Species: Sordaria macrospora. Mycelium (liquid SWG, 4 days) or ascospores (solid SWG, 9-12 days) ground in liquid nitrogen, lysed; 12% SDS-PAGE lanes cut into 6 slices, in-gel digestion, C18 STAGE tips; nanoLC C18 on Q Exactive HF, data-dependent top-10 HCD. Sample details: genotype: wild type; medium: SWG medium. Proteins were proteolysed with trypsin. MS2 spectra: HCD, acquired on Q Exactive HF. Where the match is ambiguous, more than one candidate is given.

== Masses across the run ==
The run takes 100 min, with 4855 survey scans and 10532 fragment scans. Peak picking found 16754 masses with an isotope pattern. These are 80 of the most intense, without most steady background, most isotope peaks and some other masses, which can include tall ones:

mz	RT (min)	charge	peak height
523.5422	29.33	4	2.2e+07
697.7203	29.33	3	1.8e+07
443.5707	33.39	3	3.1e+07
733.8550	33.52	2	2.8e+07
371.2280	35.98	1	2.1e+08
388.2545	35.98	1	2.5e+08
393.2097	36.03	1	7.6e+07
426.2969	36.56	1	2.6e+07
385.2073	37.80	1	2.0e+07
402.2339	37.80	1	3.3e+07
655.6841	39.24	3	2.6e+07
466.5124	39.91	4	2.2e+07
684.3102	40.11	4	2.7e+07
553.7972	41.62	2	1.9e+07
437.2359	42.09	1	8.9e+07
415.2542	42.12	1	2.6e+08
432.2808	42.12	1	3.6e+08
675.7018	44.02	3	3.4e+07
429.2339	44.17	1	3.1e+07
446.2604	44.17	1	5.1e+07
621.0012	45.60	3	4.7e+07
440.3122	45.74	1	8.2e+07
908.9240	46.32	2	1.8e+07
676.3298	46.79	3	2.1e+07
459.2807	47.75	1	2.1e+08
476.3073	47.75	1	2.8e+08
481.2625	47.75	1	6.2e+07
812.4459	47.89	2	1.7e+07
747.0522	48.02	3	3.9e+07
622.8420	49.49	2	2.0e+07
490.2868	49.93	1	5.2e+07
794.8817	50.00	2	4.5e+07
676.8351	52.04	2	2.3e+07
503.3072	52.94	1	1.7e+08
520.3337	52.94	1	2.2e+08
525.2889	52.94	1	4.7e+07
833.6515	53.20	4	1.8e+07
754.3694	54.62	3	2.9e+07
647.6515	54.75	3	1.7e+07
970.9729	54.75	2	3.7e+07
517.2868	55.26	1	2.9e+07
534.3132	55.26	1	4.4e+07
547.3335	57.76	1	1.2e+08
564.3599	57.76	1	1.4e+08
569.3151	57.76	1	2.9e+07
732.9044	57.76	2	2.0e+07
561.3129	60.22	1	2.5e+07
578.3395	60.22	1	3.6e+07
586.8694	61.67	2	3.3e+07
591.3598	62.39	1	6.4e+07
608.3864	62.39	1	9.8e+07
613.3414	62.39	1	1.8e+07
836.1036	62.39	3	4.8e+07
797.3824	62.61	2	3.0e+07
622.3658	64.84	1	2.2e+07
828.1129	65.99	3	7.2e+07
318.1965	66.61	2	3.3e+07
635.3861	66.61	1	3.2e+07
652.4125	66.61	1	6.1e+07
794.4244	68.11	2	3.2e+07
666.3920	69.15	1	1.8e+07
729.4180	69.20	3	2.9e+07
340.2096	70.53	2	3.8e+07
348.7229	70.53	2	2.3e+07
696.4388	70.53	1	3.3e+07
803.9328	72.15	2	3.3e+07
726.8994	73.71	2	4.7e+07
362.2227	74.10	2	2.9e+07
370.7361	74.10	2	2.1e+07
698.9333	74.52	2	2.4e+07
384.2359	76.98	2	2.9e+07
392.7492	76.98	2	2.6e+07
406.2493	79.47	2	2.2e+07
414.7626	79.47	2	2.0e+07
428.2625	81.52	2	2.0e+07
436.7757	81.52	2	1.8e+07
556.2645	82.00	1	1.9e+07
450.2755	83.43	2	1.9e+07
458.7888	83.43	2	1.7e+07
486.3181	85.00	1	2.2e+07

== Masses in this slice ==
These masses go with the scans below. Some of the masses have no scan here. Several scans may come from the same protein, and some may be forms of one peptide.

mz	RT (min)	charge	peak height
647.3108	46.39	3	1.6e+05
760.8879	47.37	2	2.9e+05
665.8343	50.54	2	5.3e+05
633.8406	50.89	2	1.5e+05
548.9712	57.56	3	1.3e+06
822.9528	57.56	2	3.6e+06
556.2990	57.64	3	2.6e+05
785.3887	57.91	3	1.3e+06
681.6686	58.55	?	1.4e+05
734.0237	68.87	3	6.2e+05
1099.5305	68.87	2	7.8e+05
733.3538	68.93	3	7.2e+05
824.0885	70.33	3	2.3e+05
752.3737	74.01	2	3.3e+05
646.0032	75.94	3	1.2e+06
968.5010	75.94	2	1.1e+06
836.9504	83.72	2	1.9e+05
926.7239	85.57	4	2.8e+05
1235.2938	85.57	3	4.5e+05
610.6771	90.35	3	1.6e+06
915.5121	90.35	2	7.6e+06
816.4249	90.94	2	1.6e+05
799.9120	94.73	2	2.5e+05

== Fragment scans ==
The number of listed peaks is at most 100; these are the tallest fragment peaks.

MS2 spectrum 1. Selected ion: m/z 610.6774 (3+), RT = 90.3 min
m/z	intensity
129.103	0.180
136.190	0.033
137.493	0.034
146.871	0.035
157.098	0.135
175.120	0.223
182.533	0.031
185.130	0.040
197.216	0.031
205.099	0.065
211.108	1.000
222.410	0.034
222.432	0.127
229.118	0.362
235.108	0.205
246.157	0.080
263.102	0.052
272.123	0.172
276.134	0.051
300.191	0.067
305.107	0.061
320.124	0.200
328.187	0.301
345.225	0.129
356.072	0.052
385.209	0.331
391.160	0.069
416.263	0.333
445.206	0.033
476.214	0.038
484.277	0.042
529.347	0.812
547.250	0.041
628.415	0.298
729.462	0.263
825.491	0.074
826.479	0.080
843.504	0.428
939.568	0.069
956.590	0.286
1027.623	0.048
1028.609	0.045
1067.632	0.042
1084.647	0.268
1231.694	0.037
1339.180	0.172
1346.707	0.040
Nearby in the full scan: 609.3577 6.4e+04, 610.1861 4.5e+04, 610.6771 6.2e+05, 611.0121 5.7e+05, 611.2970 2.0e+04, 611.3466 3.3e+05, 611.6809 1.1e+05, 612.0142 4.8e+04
ID: [+42.0106]-SVVGVDFGALNTVIAVAR
Confidence in the match: 99%
Source protein: Heat shock protein Hsp88 (SMACR_01721, A0A8S8ZYJ1)
Identified fragments:
129.103	int(VG-CO)
157.098	int(VG)
175.120	y1+
185.130	int(AL)
205.099	int(FG)
211.108	b2-H2O+
229.118	b2+
235.108	int(DF-CO)
246.157	y2+
263.102	int(DF)
272.123	int(GVD)
276.134	int(FGA)
300.191	a3+
320.124	int(DFG)
328.187	b3+
345.225	y3+
385.209	b4+
391.160	int(DFGA)
416.263	y4+
484.277	b5+
529.347	y5+
628.415	y6+
729.462	y7+
825.491	y8-H2O+
826.479	y8-NH3+
843.504	y8+
939.568	y9-NH3+
956.590	y9+
1027.623	y10+
1067.632	y11-NH3+
1084.647	y11+

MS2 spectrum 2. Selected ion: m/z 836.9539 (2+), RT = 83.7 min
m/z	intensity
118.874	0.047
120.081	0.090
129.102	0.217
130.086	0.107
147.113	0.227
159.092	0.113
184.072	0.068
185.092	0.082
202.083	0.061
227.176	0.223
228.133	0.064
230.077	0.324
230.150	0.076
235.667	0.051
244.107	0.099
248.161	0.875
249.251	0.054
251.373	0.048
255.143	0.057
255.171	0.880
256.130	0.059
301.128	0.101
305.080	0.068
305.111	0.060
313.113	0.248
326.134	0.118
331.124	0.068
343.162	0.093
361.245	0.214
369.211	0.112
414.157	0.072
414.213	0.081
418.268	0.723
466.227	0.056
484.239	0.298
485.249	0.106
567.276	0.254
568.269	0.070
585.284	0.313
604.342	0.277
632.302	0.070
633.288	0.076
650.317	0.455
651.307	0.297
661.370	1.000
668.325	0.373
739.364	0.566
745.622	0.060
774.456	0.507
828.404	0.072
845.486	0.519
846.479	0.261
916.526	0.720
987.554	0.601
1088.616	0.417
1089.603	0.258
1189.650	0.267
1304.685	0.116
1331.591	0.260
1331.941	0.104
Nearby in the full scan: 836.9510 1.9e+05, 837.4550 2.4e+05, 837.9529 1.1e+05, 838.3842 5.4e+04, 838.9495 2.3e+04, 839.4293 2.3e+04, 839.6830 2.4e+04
ID: [+27.9949]-LINDTTAAALGWGITK
Confidence in the match: 85%
Source protein: Heat shock protein Hsp88 (SMACR_01721, A0A8S8ZYJ1)
Identified fragments:
129.102	y1-H2O+
130.086	y1-NH3+
147.113	y1+
159.092	immonium W
202.083	int(ND-CO)
227.176	a2+
228.133	int(IN)
230.077	int(ND)
230.150	y2-H2O+
244.107	int(GW)
248.161	y2+
255.171	b2+
301.128	int(GWG)
313.113	int(NDT-H2O)
331.124	int(NDT)
343.162	int(IND)
361.245	y3+
369.211	b3+
414.213	int(LGWG)
418.268	y4+
466.227	b4-H2O+
484.239	b4+
567.276	b5-H2O+
568.269	b5-NH3+
585.284	b5+
604.342	y5+
661.370	y6+
668.325	b6-H2O+
739.364	b7-H2O+
774.456	y7+
828.404	b8+
845.486	y8+
916.526	y9+
987.554	y10+
1088.616	y11+
1189.650	y12+
1304.685	y13+

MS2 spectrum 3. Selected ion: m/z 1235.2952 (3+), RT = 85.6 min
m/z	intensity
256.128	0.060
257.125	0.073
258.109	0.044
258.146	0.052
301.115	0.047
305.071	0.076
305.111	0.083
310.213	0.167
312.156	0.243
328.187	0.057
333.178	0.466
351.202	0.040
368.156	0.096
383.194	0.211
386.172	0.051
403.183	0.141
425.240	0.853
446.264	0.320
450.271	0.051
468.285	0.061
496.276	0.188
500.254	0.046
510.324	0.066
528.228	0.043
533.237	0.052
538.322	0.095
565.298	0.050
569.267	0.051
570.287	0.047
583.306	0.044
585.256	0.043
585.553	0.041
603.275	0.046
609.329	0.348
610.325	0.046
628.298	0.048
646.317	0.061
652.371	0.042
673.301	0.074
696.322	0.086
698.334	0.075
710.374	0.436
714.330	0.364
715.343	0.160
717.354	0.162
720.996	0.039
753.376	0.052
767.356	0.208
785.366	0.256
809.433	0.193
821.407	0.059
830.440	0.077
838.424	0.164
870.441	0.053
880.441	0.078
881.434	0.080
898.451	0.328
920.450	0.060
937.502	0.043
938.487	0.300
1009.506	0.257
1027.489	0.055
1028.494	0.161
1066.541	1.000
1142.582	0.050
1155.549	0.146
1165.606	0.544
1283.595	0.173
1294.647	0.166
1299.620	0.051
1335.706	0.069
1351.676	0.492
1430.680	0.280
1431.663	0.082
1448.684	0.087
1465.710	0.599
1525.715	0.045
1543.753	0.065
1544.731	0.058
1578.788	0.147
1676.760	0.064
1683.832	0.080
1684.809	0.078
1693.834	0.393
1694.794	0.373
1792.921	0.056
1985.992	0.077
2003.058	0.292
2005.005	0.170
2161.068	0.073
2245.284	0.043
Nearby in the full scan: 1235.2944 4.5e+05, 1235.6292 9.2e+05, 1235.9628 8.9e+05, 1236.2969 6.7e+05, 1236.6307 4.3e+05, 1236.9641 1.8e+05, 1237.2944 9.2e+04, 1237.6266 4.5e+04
ID: SLSDPDVAIEQQFISAPLVDINGEVGAEVTYLGEK
Confidence in the match: 99%
Source protein: Heat shock protein Hsp88 (SMACR_01721, A0A8S8ZYJ1)
Identified fragments:
256.128	int(SAP)
257.125	int(QQ)
258.109	int(EQ)
258.146	y2-H2O+
301.115	int(NGE)
310.213	int(PLV)
312.156	int(PDV)
328.187	int(LVD)
333.178	y3+
383.194	int(PDVA)
403.183	b4+
425.240	int(PLVD)
446.264	y4+
496.276	int(PDVAI)
533.237	int(EQQF)
538.322	int(PLVDI)
583.306	y11++
609.329	y5+
696.322	b7-H2O+
710.374	y6+
714.330	b7+
767.356	b8-H2O+
785.366	b8+
809.433	y7+
838.424	y16-H2O++
880.441	b9-H2O+
898.451	b9+
938.487	y8+
1009.506	y9+
1027.489	b10+
1066.541	y10+
1155.549	b11+
1165.606	y11+
1283.595	b12+
1294.647	y12+
1351.676	y13+
1430.680	b13+
1448.684	y14-NH3+
1465.710	y14+
1543.753	b14+
1578.788	y15+
1683.832	b16-H2O+
1684.809	b16-NH3+
1693.834	y16+
1792.921	y17+
1985.992	y19-NH3+
2003.058	y19+
2161.068	y21+

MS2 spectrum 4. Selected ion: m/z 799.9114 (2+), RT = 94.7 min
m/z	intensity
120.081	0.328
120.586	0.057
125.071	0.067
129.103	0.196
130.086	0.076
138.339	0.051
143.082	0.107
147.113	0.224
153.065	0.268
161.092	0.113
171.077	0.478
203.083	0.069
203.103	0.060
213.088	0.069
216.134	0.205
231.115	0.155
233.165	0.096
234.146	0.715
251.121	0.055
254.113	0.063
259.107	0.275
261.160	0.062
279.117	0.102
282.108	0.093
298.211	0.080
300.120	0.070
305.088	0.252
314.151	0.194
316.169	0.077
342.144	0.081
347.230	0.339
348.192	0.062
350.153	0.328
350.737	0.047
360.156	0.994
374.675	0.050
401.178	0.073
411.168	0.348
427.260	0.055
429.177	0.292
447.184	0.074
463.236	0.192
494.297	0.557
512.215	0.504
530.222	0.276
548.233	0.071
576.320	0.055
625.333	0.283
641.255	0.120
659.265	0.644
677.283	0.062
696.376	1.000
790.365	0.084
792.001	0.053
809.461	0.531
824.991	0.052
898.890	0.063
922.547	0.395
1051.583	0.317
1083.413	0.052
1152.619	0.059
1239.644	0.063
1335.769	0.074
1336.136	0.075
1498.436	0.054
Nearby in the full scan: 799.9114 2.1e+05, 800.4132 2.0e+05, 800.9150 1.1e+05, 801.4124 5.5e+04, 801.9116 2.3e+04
ID: [-17.0265]-QFTSTELIAMFLSK
Confidence in the match: 99%
Source protein: Heat shock protein Hsp88 (SMACR_01721, A0A8S8ZYJ1)
Identified fragments:
120.081	immonium F
129.103	y1-H2O+
130.086	y1-NH3+
147.113	y1+
203.083	int(AM)
216.134	y2-H2O+
231.115	a2+
233.165	int(FL-CO)
234.146	y2+
251.121	int(MF-CO)
259.107	b2+
261.160	int(FL)
279.117	int(MF)
298.211	int(LIA)
316.169	int(IAM)
342.144	b3-H2O+
347.230	y3+
348.192	int(FLS)
350.153	int(AMF)
360.156	b3+
429.177	b4-H2O+
447.184	b4+
463.236	int(IAMF)
494.297	y4+
530.222	b5-H2O+
548.233	b5+
625.333	y5+
659.265	b6-H2O+
677.283	b6+
696.376	y6+
790.365	b7+
809.461	y7+
922.547	y8+
1051.583	y9+
1152.619	y10+
1239.644	y11+

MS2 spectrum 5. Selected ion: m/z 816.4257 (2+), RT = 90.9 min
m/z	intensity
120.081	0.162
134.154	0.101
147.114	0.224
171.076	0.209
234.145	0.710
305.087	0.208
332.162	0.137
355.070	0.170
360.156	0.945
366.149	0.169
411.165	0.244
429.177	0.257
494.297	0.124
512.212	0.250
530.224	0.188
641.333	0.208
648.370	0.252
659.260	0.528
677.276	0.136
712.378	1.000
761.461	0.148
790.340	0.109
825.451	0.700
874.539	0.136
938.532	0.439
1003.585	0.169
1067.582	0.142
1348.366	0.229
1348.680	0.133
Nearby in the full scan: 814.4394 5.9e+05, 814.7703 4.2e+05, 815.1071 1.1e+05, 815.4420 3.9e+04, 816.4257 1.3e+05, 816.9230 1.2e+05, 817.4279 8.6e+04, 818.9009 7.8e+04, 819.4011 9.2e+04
Compared with scan 4, the neutral mass is about 33.03 Da heavier. Shared peaks include that scan's y1+, y2+ and y4+.
ID: QFTSTELIAM[+15.9949]FLSK
Confidence in the match: 99%
Source protein: Heat shock protein Hsp88 (SMACR_01721, A0A8S8ZYJ1)
Identified fragments:
120.081	immonium F
147.114	y1+
234.145	y2+
332.162	int(IAM[+15.9949])
360.156	b3-NH3+
366.149	int(AM[+15.9949]F)
494.297	y4+
641.333	y5+
648.370	y6-CH4SO+
677.276	b6-NH3+
712.378	y6+
825.451	y7+
874.539	y8-CH4SO+
938.532	y8+
1003.585	y9-CH4SO+
1067.582	y9+

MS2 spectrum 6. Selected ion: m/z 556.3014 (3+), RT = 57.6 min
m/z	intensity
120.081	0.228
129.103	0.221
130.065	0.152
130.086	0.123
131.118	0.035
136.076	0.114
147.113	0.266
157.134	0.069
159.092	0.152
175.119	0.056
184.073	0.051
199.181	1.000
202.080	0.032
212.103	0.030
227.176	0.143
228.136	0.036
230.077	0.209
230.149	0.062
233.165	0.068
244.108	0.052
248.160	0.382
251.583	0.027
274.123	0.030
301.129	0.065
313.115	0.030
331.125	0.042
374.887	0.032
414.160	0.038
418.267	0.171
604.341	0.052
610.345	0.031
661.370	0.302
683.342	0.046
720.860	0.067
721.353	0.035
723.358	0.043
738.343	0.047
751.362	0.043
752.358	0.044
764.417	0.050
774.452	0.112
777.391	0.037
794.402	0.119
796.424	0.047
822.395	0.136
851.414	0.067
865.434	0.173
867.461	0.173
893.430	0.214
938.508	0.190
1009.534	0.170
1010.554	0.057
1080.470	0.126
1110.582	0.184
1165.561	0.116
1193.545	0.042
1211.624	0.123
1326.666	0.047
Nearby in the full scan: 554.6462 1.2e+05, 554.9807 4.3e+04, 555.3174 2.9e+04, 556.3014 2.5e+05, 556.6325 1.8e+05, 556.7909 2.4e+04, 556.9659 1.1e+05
ID: unassigned

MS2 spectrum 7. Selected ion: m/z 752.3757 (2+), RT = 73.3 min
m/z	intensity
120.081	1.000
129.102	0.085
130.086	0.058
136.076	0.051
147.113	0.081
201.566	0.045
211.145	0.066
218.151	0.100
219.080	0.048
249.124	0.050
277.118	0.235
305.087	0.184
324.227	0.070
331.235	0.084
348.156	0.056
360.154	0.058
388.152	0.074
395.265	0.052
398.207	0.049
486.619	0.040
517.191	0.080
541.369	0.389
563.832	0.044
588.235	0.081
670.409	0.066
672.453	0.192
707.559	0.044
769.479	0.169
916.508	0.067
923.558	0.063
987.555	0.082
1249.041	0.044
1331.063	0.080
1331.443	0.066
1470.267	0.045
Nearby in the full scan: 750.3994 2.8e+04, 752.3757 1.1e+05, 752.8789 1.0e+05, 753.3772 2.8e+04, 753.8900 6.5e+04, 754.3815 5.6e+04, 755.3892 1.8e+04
ID: [-17.0265]-QEFEAM[+15.9949]VEPLLAK
Confidence in the match: 99%
Source protein: Heat shock protein Hsp88 (SMACR_01721, A0A8S8ZYJ1)
Identified fragments:
120.081	immonium F
129.102	y1-H2O+
130.086	y1-NH3+
147.113	y1+
211.145	int(PL)
218.151	y2+
219.080	int(AM[+15.9949])
249.124	int(EF-CO)
277.118	int(EF)
324.227	int(PLL)
331.235	y3+
348.156	int(FEA)
360.154	a3+
388.152	b3+
395.265	int(PLLA)
517.191	b4+
541.369	y5+
588.235	b5+
670.409	y6+
769.479	y7+
916.508	y8+
923.558	y9-CH4SO+
987.555	y9+

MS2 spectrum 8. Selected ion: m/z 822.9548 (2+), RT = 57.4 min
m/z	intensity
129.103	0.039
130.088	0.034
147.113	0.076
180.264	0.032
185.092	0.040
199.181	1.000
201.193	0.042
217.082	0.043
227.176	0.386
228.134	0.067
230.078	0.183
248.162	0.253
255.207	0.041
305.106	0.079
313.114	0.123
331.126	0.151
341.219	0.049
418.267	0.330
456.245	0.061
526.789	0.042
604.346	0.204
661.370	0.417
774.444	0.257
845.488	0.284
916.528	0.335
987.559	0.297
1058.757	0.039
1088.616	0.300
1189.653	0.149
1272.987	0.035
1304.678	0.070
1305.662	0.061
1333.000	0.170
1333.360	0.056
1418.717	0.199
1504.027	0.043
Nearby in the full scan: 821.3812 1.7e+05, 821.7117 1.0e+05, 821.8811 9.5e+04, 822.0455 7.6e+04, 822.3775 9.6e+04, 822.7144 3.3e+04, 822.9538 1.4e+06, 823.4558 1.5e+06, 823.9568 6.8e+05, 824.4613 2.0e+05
Against scan 2, the neutral mass is about 28.00 Da lighter. Shared peaks include that scan's y6+, y7+, y8+, y9+, y10+, y11+, y12+ and y13+. Shifted by that mass: scan 2's b2+ to 227.176, b3+ to 341.219, b4+ to 456.245.
ID: LINDTTAAALGWGITK
Confidence in the match: 99%
Source protein: Heat shock protein Hsp88 (SMACR_01721, A0A8S8ZYJ1)
Identified fragments:
129.103	y1-H2O+
130.088	y1-NH3+
147.113	y1+
199.181	a2+
217.082	int(DT)
227.176	b2+
228.134	int(IN)
230.078	int(ND)
248.162	y2+
313.114	int(NDT-H2O)
331.126	int(NDT)
341.219	b3+
418.267	y4+
456.245	b4+
604.346	y5+
661.370	y6+
774.444	y7+
845.488	y8+
916.528	y9+
987.559	y10+
1088.616	y11+
1189.653	y12+
1304.678	y13+
1418.717	y14+

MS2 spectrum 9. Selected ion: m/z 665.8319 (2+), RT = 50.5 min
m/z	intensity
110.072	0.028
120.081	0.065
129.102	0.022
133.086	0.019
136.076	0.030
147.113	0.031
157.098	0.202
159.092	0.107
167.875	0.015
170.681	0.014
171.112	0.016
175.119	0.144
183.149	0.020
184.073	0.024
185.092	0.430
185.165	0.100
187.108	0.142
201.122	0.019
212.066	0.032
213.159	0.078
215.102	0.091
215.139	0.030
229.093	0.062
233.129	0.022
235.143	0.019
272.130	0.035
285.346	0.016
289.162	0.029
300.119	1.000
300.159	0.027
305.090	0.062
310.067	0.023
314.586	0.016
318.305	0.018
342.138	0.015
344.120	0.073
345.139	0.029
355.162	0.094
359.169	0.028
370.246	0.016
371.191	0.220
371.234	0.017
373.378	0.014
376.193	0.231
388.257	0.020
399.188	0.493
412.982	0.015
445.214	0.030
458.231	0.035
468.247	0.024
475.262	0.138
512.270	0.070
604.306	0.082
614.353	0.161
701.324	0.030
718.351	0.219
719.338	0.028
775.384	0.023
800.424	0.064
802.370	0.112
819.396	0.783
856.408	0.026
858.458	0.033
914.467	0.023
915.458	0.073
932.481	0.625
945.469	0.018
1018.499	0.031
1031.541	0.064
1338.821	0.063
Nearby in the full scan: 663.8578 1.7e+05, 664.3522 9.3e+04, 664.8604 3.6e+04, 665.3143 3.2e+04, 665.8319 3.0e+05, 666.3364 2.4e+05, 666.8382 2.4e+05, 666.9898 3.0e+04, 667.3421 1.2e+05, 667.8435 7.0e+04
ID: [+27.9949]-GVDVITNEVSNR
Confidence in the match: 90%
Source protein: Heat shock protein Hsp88 (SMACR_01721, A0A8S8ZYJ1)
Identified fragments:
157.098	a2+
175.119	y1+
185.092	b2+
185.165	int(VI-CO)
187.108	int(VS)
213.159	int(VI)
215.102	int(VD)
215.139	int(IT)
289.162	y2+
300.119	b3+
345.139	int(TNE)
359.169	y3-NH3+
371.191	a4+
376.193	y3+
399.188	b4+
458.231	y4-NH3+
475.262	y4+
512.270	b5+
604.306	y5+
701.324	y6-NH3+
718.351	y6+
802.370	y7-NH3+
819.396	y7+
856.408	b8+
914.467	y8-H2O+
915.458	y8-NH3+
932.481	y8+
1031.541	y9+

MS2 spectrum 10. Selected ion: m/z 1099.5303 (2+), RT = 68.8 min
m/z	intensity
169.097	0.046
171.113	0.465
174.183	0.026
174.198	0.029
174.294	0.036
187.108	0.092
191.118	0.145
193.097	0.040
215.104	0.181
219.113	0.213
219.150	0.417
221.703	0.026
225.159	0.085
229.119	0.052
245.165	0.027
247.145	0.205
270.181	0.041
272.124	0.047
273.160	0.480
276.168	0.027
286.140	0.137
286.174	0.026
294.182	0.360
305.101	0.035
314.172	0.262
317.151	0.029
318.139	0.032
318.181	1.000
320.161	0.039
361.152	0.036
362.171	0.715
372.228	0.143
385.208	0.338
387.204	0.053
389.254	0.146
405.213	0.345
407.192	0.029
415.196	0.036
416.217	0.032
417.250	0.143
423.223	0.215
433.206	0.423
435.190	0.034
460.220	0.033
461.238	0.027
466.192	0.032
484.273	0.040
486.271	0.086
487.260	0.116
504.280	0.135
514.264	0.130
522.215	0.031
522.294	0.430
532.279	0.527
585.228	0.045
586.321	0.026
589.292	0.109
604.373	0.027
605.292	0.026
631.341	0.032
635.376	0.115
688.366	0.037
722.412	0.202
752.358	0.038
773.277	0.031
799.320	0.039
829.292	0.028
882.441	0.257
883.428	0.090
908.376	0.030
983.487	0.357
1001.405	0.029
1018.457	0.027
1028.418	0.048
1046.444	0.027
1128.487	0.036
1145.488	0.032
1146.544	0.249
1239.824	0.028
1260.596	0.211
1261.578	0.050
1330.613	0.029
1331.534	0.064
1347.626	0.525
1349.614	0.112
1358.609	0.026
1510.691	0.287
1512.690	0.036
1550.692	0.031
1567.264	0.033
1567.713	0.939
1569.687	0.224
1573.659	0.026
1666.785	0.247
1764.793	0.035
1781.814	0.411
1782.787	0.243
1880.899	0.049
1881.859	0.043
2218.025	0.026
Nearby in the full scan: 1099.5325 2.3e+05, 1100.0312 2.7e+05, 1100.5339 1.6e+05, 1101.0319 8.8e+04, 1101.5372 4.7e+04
ID: VAFVDVGYSNYTC[+57.0215]SIVEFK
Confidence in the match: 99%
Source protein: Heat shock protein Hsp88 (SMACR_01721, A0A8S8ZYJ1)
Identified fragments:
171.113	b2+
187.108	int(VD-CO)
191.118	int(AF-CO)
215.104	int(VD)
219.113	int(AF)
219.150	int(FV-CO)
229.119	int(VE)
247.145	int(FV)
272.124	int(DVG)
294.182	y2+
314.172	int(VDV)
318.181	b3+
320.161	int(VGY)
361.152	int(C[+57.0215]SI)
362.171	int(FVD)
389.254	a4+
405.213	y3-H2O+
407.192	int(VGYS)
417.250	b4+
423.223	y3+
433.206	int(AFVD)
435.190	int(DVGY)
460.220	int(C[+57.0215]SIV)
461.238	int(FVDV)
466.192	int(SNYT)
504.280	y4-H2O+
514.264	b5-H2O+
522.294	y4+
532.279	b5+
631.341	b6+
635.376	y5+
688.366	b7+
722.412	y6+
882.441	y7+
983.487	y8+
1146.544	y9+
1260.596	y10+
1330.613	y11-NH3+
1347.626	y11+
1510.691	y12+
1550.692	y13-NH3+
1567.713	y13+
1666.785	y14+
1764.793	y15-NH3+
1781.814	y15+

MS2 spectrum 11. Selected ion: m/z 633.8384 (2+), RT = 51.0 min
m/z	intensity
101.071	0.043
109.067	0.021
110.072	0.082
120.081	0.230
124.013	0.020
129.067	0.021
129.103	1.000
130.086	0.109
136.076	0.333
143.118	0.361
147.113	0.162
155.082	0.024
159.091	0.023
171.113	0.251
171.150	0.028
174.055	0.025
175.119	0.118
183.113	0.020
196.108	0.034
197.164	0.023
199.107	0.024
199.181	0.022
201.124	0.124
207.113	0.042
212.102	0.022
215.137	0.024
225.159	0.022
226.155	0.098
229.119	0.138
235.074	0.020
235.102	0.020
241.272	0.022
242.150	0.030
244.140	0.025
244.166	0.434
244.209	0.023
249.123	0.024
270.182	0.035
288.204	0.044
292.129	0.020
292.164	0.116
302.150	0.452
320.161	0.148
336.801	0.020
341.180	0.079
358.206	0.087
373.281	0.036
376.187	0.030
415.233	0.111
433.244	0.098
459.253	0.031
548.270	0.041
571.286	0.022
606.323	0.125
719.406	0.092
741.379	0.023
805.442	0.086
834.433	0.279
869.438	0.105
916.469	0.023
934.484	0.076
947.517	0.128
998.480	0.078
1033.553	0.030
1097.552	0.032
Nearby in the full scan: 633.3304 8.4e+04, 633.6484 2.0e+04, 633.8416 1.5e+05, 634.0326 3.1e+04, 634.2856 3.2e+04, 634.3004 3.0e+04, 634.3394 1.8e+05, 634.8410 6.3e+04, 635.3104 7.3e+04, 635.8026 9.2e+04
ID: [+27.9949]-YKIDIFTNPK
Confidence in the match: 90%
Source protein: Heat shock protein Hsp88 (SMACR_01721, A0A8S8ZYJ1)
Identified fragments:
120.081	immonium F
129.103	y1-H2O+
130.086	y1-NH3+
136.076	immonium Y
147.113	y1+
201.124	int(ID-CO)
212.102	int(NP)
226.155	y2-H2O+
229.119	int(ID)
244.166	y2+
249.123	int(FT)
292.164	a2+
302.150	b2-H2O+
320.161	b2+
341.180	y3-NH3+
358.206	y3+
376.187	int(DIF)
415.233	b3-H2O+
433.244	b3+
459.253	y4+
548.270	b4+
606.323	y5+
719.406	y6+
834.433	y7+
947.517	y8+

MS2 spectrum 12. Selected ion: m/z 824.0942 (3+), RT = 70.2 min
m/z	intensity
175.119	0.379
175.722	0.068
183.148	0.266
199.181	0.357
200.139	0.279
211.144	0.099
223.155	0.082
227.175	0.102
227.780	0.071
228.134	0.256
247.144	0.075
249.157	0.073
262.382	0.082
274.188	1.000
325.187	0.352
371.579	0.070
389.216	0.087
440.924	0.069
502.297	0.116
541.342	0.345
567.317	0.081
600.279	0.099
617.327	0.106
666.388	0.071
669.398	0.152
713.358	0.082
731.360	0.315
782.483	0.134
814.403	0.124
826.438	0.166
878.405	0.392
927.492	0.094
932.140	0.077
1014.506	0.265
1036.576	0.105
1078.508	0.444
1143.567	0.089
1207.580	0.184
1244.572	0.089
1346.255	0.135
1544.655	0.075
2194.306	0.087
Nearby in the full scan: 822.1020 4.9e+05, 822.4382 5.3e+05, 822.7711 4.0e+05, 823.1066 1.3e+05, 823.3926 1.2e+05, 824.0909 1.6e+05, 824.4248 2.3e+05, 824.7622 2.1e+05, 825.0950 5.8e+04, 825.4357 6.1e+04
ID: ILSANQQAPLNIESLM[+15.9949]NDIDVR
Confidence in the match: 99%
Source protein: Heat shock protein Hsp88 (SMACR_01721, A0A8S8ZYJ1)
Identified fragments:
175.119	y1+
183.148	int(PL-CO)
199.181	a2+
200.139	int(LN-CO)
211.144	int(PL)
227.175	b2+
228.134	int(LN)
274.188	y2+
325.187	int(PLN)
389.216	y3+
502.297	y4+
567.317	int(PLNIE)
617.327	y5+
713.358	y6-H2O+
731.360	y6+
814.403	y14-NH3++
826.438	b8+
878.405	y7+
927.492	y8-CH4SO+
1036.576	b10+
1078.508	y9+
1143.567	y10-CH4SO+
1207.580	y10+

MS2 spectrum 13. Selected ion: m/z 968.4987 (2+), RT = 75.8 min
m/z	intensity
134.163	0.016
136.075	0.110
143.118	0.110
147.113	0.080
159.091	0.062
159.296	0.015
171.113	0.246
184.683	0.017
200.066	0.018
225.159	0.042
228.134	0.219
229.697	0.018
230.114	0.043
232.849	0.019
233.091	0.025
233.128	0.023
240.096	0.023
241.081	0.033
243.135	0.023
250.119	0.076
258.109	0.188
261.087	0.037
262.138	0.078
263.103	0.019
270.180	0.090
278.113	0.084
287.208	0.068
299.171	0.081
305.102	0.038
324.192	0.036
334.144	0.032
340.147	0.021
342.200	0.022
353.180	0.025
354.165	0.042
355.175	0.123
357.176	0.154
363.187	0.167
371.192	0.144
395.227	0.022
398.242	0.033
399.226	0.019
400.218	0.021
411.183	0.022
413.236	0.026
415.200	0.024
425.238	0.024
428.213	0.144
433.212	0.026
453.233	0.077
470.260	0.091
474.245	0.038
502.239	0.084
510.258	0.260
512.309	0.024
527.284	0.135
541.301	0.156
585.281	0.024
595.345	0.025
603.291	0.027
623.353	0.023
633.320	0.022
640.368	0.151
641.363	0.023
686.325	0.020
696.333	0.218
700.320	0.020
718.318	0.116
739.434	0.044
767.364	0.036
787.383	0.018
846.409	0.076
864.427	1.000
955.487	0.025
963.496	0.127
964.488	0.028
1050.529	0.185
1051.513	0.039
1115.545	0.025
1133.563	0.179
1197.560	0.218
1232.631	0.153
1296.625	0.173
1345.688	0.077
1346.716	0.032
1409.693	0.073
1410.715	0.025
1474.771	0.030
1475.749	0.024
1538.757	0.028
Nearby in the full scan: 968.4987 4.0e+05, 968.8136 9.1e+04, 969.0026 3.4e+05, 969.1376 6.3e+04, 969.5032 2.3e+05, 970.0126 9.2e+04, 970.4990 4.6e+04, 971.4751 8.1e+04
ID: VAVQELVM[+15.9949]SVPAWFTDK
Confidence in the match: 99%
Source protein: Heat shock protein Hsp88 (SMACR_01721, A0A8S8ZYJ1)
Identified fragments:
143.118	a2+
147.113	y1+
159.091	immonium W
171.113	b2+
228.134	int(VQ)
230.114	int(QE-CO)
240.096	int(QE-H2O)
243.135	int(EL)
258.109	int(QE)
262.138	y2+
270.180	b3+
299.171	int(AVQ)
324.192	int(ELV-H2O)
334.144	int(VM[+15.9949]S)
342.200	int(ELV)
353.180	int(QEL-H2O)
355.175	int(PAW)
357.176	int(VQE)
363.187	y3+
371.192	int(QEL)
398.242	b4+
428.213	int(AVQE)
433.212	int(VM[+15.9949]SV)
470.260	int(VQEL)
510.258	y4+
527.284	b5+
603.291	int(PAWFT)
640.368	b6+
696.333	y5+
718.318	int(PAWFTD)
739.434	b7+
767.364	y6+
846.409	y7-H2O+
864.427	y7+
955.487	b9-H2O+
963.496	y8+
1050.529	y9+
1133.563	y10-CH4SO+
1197.560	y10+
1232.631	y11-CH4SO+
1296.625	y11+
1409.693	y12+
1538.757	y13+

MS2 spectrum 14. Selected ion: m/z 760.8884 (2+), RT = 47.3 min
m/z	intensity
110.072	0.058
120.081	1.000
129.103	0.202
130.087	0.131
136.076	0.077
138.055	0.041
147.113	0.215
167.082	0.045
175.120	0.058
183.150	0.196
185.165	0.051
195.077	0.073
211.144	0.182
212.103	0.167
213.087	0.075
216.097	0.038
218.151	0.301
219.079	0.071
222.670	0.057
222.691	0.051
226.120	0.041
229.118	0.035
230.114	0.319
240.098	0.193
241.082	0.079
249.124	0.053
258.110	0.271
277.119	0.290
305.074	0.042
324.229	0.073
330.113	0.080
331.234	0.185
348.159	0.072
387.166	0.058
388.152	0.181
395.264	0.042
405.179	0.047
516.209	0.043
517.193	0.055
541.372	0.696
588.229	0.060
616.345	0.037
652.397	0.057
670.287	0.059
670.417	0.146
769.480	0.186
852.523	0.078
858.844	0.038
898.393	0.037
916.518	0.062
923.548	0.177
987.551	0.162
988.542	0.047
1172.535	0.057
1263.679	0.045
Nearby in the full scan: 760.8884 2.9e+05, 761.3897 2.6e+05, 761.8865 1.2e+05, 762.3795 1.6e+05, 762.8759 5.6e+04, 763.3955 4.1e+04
Relative to scan 7, this peptide measures about 17.03 Da heavier. Shared peaks include that scan's y1+, y2+, y3+, y5+, y6+, y7+, y8+ and y9+. Shifted by that mass: that scan's b3+ to 405.179.
ID: QEFEAM[+15.9949]VEPLLAK
Confidence in the match: 99%
Source protein: Heat shock protein Hsp88 (SMACR_01721, A0A8S8ZYJ1)
Identified fragments:
120.081	immonium F
129.103	y1-H2O+
130.087	y1-NH3+
147.113	y1+
183.150	int(PL-CO)
211.144	int(PL)
218.151	y2+
219.079	int(AM[+15.9949])
229.118	int(VE)
230.114	a2+
240.098	b2-H2O+
241.082	b2-NH3+
249.124	int(EF-CO)
258.110	b2+
277.119	int(EF)
324.229	int(PLL)
331.234	y3+
348.159	int(FEA)
387.166	b3-H2O+
388.152	b3-NH3+
395.264	int(PLLA)
405.179	b3+
516.209	b4-H2O+
517.193	b4-NH3+
541.372	y5+
588.229	b5-NH3+
652.397	y6-H2O+
670.417	y6+
769.480	y7+
852.523	y8-CH4SO+
916.518	y8+
987.551	y9+
1172.535	b10-H2O+
1263.679	y11+

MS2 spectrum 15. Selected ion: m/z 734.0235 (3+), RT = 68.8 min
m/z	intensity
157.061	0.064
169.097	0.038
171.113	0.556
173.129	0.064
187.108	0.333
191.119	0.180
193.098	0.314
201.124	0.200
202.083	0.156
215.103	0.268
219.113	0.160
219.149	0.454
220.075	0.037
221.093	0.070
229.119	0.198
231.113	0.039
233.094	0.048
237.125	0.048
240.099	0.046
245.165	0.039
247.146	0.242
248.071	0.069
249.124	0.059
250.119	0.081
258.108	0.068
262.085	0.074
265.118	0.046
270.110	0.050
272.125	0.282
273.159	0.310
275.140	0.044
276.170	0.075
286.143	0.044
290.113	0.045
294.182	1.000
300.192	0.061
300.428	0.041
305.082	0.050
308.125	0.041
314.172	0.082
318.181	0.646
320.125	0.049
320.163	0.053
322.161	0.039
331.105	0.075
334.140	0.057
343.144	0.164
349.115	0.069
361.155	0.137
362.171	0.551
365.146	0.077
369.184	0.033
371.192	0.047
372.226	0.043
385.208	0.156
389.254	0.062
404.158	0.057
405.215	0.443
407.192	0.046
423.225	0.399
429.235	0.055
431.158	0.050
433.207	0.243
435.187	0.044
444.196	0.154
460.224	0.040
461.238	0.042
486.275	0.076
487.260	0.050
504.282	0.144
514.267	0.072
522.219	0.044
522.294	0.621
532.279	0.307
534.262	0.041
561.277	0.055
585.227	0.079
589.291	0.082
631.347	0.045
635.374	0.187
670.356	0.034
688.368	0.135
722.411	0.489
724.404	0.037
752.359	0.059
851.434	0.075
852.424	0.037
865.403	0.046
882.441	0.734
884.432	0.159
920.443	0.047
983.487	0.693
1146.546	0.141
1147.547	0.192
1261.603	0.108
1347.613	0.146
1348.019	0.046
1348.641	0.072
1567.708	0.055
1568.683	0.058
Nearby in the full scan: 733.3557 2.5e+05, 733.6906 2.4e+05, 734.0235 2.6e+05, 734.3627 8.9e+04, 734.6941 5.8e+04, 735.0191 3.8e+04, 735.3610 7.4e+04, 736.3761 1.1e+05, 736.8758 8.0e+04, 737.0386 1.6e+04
ID: VAFVDVGYSNYTC[+57.0215]SIVEFK selected as M+2
Confidence in the match: 99%
Source protein: Heat shock protein Hsp88 (SMACR_01721, A0A8S8ZYJ1)
Identified fragments:
171.113	b2+
173.129	int(SI-CO)
187.108	int(VD-CO)
191.119	int(AF-CO)
193.098	int(GY-CO)
201.124	int(SI)
202.083	int(SN)
215.103	int(VD)
219.113	int(AF)
219.149	int(FV-CO)
220.075	int(C[+57.0215]S-CO)
221.093	int(GY)
229.119	int(VE)
237.125	int(YT-CO)
247.146	int(FV)
248.071	int(C[+57.0215]S)
262.085	int(TC[+57.0215])
265.118	int(YT)
272.125	int(DVG)
276.170	y2-H2O+
290.113	int(GYS-H2O)
294.182	y2+
300.192	int(SIV)
308.125	int(GYS)
314.172	int(VDV)
318.181	b3+
320.163	int(VGY)
331.105	int(TC[+57.0215]S-H2O)
343.144	int(C[+57.0215]SI-H2O)
349.115	int(TC[+57.0215]S)
361.155	int(C[+57.0215]SI)
362.171	int(FVD)
365.146	int(YSN)
371.192	int(VDVG)
405.215	y3-H2O+
407.192	int(VGYS)
423.225	y3+
429.235	int(SIVE)
433.207	y7-NH3++
435.187	int(DVGY)
460.224	int(C[+57.0215]SIV)
461.238	int(FVDV)
504.282	y4-H2O+
514.267	b5-H2O+
522.294	y4+
532.279	b5+
631.347	b6+
635.374	y5+
670.356	b7-H2O+
688.368	b7+
722.411	y6+
851.434	b8+
865.403	y7-NH3+
882.441	y7+
920.443	b9-H2O+
983.487	y8+
1146.546	y9+
1147.547	y9+ isotope
1347.613	y11+
1567.708	y13+

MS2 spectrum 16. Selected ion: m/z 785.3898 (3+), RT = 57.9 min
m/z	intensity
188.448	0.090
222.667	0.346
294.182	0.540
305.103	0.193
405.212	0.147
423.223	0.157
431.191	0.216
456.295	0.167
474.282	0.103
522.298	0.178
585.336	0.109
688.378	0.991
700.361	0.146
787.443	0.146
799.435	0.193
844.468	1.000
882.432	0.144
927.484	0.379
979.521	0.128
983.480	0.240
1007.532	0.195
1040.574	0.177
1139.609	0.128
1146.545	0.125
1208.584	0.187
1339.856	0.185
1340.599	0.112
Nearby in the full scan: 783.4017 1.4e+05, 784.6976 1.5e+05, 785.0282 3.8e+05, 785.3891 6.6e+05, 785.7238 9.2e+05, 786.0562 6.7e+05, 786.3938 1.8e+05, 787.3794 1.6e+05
Against scan 10, this peptide measures about 156.10 Da heavier. Recurring here: that scan's y2+, y3+, y4+, y7+, y8+ and y9+. Shifted by that mass: that scan's b3+ to 474.282 (b4+ here), b5+ to 688.378 (b6+ here), b6+ to 787.443 (b7+ here), b7+ to 844.468 (b8+ here).
ID: RVAFVDVGYSNYTC[+57.0215]SIVEFK
Confidence in the match: 99%
Source protein: Heat shock protein Hsp88 (SMACR_01721, A0A8S8ZYJ1)
Identified fragments:
294.182	y2+
405.212	y3-H2O+
423.223	y3+
474.282	b4+
522.298	y4+
688.378	b6+
787.443	b7+
844.468	b8+
882.432	y7+
983.480	y8+
1007.532	b9+
1146.545	y9+

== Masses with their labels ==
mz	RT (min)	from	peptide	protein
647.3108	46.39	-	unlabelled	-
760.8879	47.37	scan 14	QEFEAM[+15.9949]VEPLLAK	Heat shock protein Hsp88 (A0A8S8ZYJ1)
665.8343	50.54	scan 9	[+27.9949]-GVDVITNEVSNR	Heat shock protein Hsp88 (A0A8S8ZYJ1)
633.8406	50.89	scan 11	[+27.9949]-YKIDIFTNPK	Heat shock protein Hsp88 (A0A8S8ZYJ1)
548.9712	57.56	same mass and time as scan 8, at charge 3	LINDTTAAALGWGITK	Heat shock protein Hsp88 (A0A8S8ZYJ1)
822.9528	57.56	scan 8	LINDTTAAALGWGITK	Heat shock protein Hsp88 (A0A8S8ZYJ1)
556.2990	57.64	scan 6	unlabelled	-
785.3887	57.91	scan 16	RVAFVDVGYSNYTC[+57.0215]SIVEFK	Heat shock protein Hsp88 (A0A8S8ZYJ1)
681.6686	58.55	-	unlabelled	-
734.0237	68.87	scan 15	VAFVDVGYSNYTC[+57.0215]SIVEFK selected as M+2	Heat shock protein Hsp88 (A0A8S8ZYJ1)
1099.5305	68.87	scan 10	VAFVDVGYSNYTC[+57.0215]SIVEFK	Heat shock protein Hsp88 (A0A8S8ZYJ1)
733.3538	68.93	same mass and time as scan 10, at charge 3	VAFVDVGYSNYTC[+57.0215]SIVEFK	Heat shock protein Hsp88 (A0A8S8ZYJ1)
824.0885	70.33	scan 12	ILSANQQAPLNIESLM[+15.9949]NDIDVR	Heat shock protein Hsp88 (A0A8S8ZYJ1)
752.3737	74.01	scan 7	[-17.0265]-QEFEAM[+15.9949]VEPLLAK	Heat shock protein Hsp88 (A0A8S8ZYJ1)
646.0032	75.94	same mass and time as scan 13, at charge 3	VAVQELVM[+15.9949]SVPAWFTDK	Heat shock protein Hsp88 (A0A8S8ZYJ1)
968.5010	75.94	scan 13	VAVQELVM[+15.9949]SVPAWFTDK	Heat shock protein Hsp88 (A0A8S8ZYJ1)
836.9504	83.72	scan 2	[+27.9949]-LINDTTAAALGWGITK	Heat shock protein Hsp88 (A0A8S8ZYJ1)
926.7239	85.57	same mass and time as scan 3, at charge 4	SLSDPDVAIEQQFISAPLVDINGEVGAEVTYLGEK	Heat shock protein Hsp88 (A0A8S8ZYJ1)
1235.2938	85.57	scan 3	SLSDPDVAIEQQFISAPLVDINGEVGAEVTYLGEK	Heat shock protein Hsp88 (A0A8S8ZYJ1)
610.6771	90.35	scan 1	[+42.0106]-SVVGVDFGALNTVIAVAR	Heat shock protein Hsp88 (A0A8S8ZYJ1)
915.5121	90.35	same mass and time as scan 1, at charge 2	[+42.0106]-SVVGVDFGALNTVIAVAR	Heat shock protein Hsp88 (A0A8S8ZYJ1)
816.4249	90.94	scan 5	QFTSTELIAM[+15.9949]FLSK	Heat shock protein Hsp88 (A0A8S8ZYJ1)
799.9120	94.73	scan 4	[-17.0265]-QFTSTELIAMFLSK	Heat shock protein Hsp88 (A0A8S8ZYJ1)

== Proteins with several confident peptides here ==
- Scans 1, 2, 3, 4, 5, 7, 8, 9, 10, 11, 12, 13, 14, 15 and 16: 11 peptides of Heat shock protein Hsp88 (SMACR_01721, A0A8S8ZYJ1). These scans cover residues 2-19, 22-33, 74-108, 110-123, 134-150, 169-184, 196-215, 251-260, 275-296 and 302-314 of its 707 residues.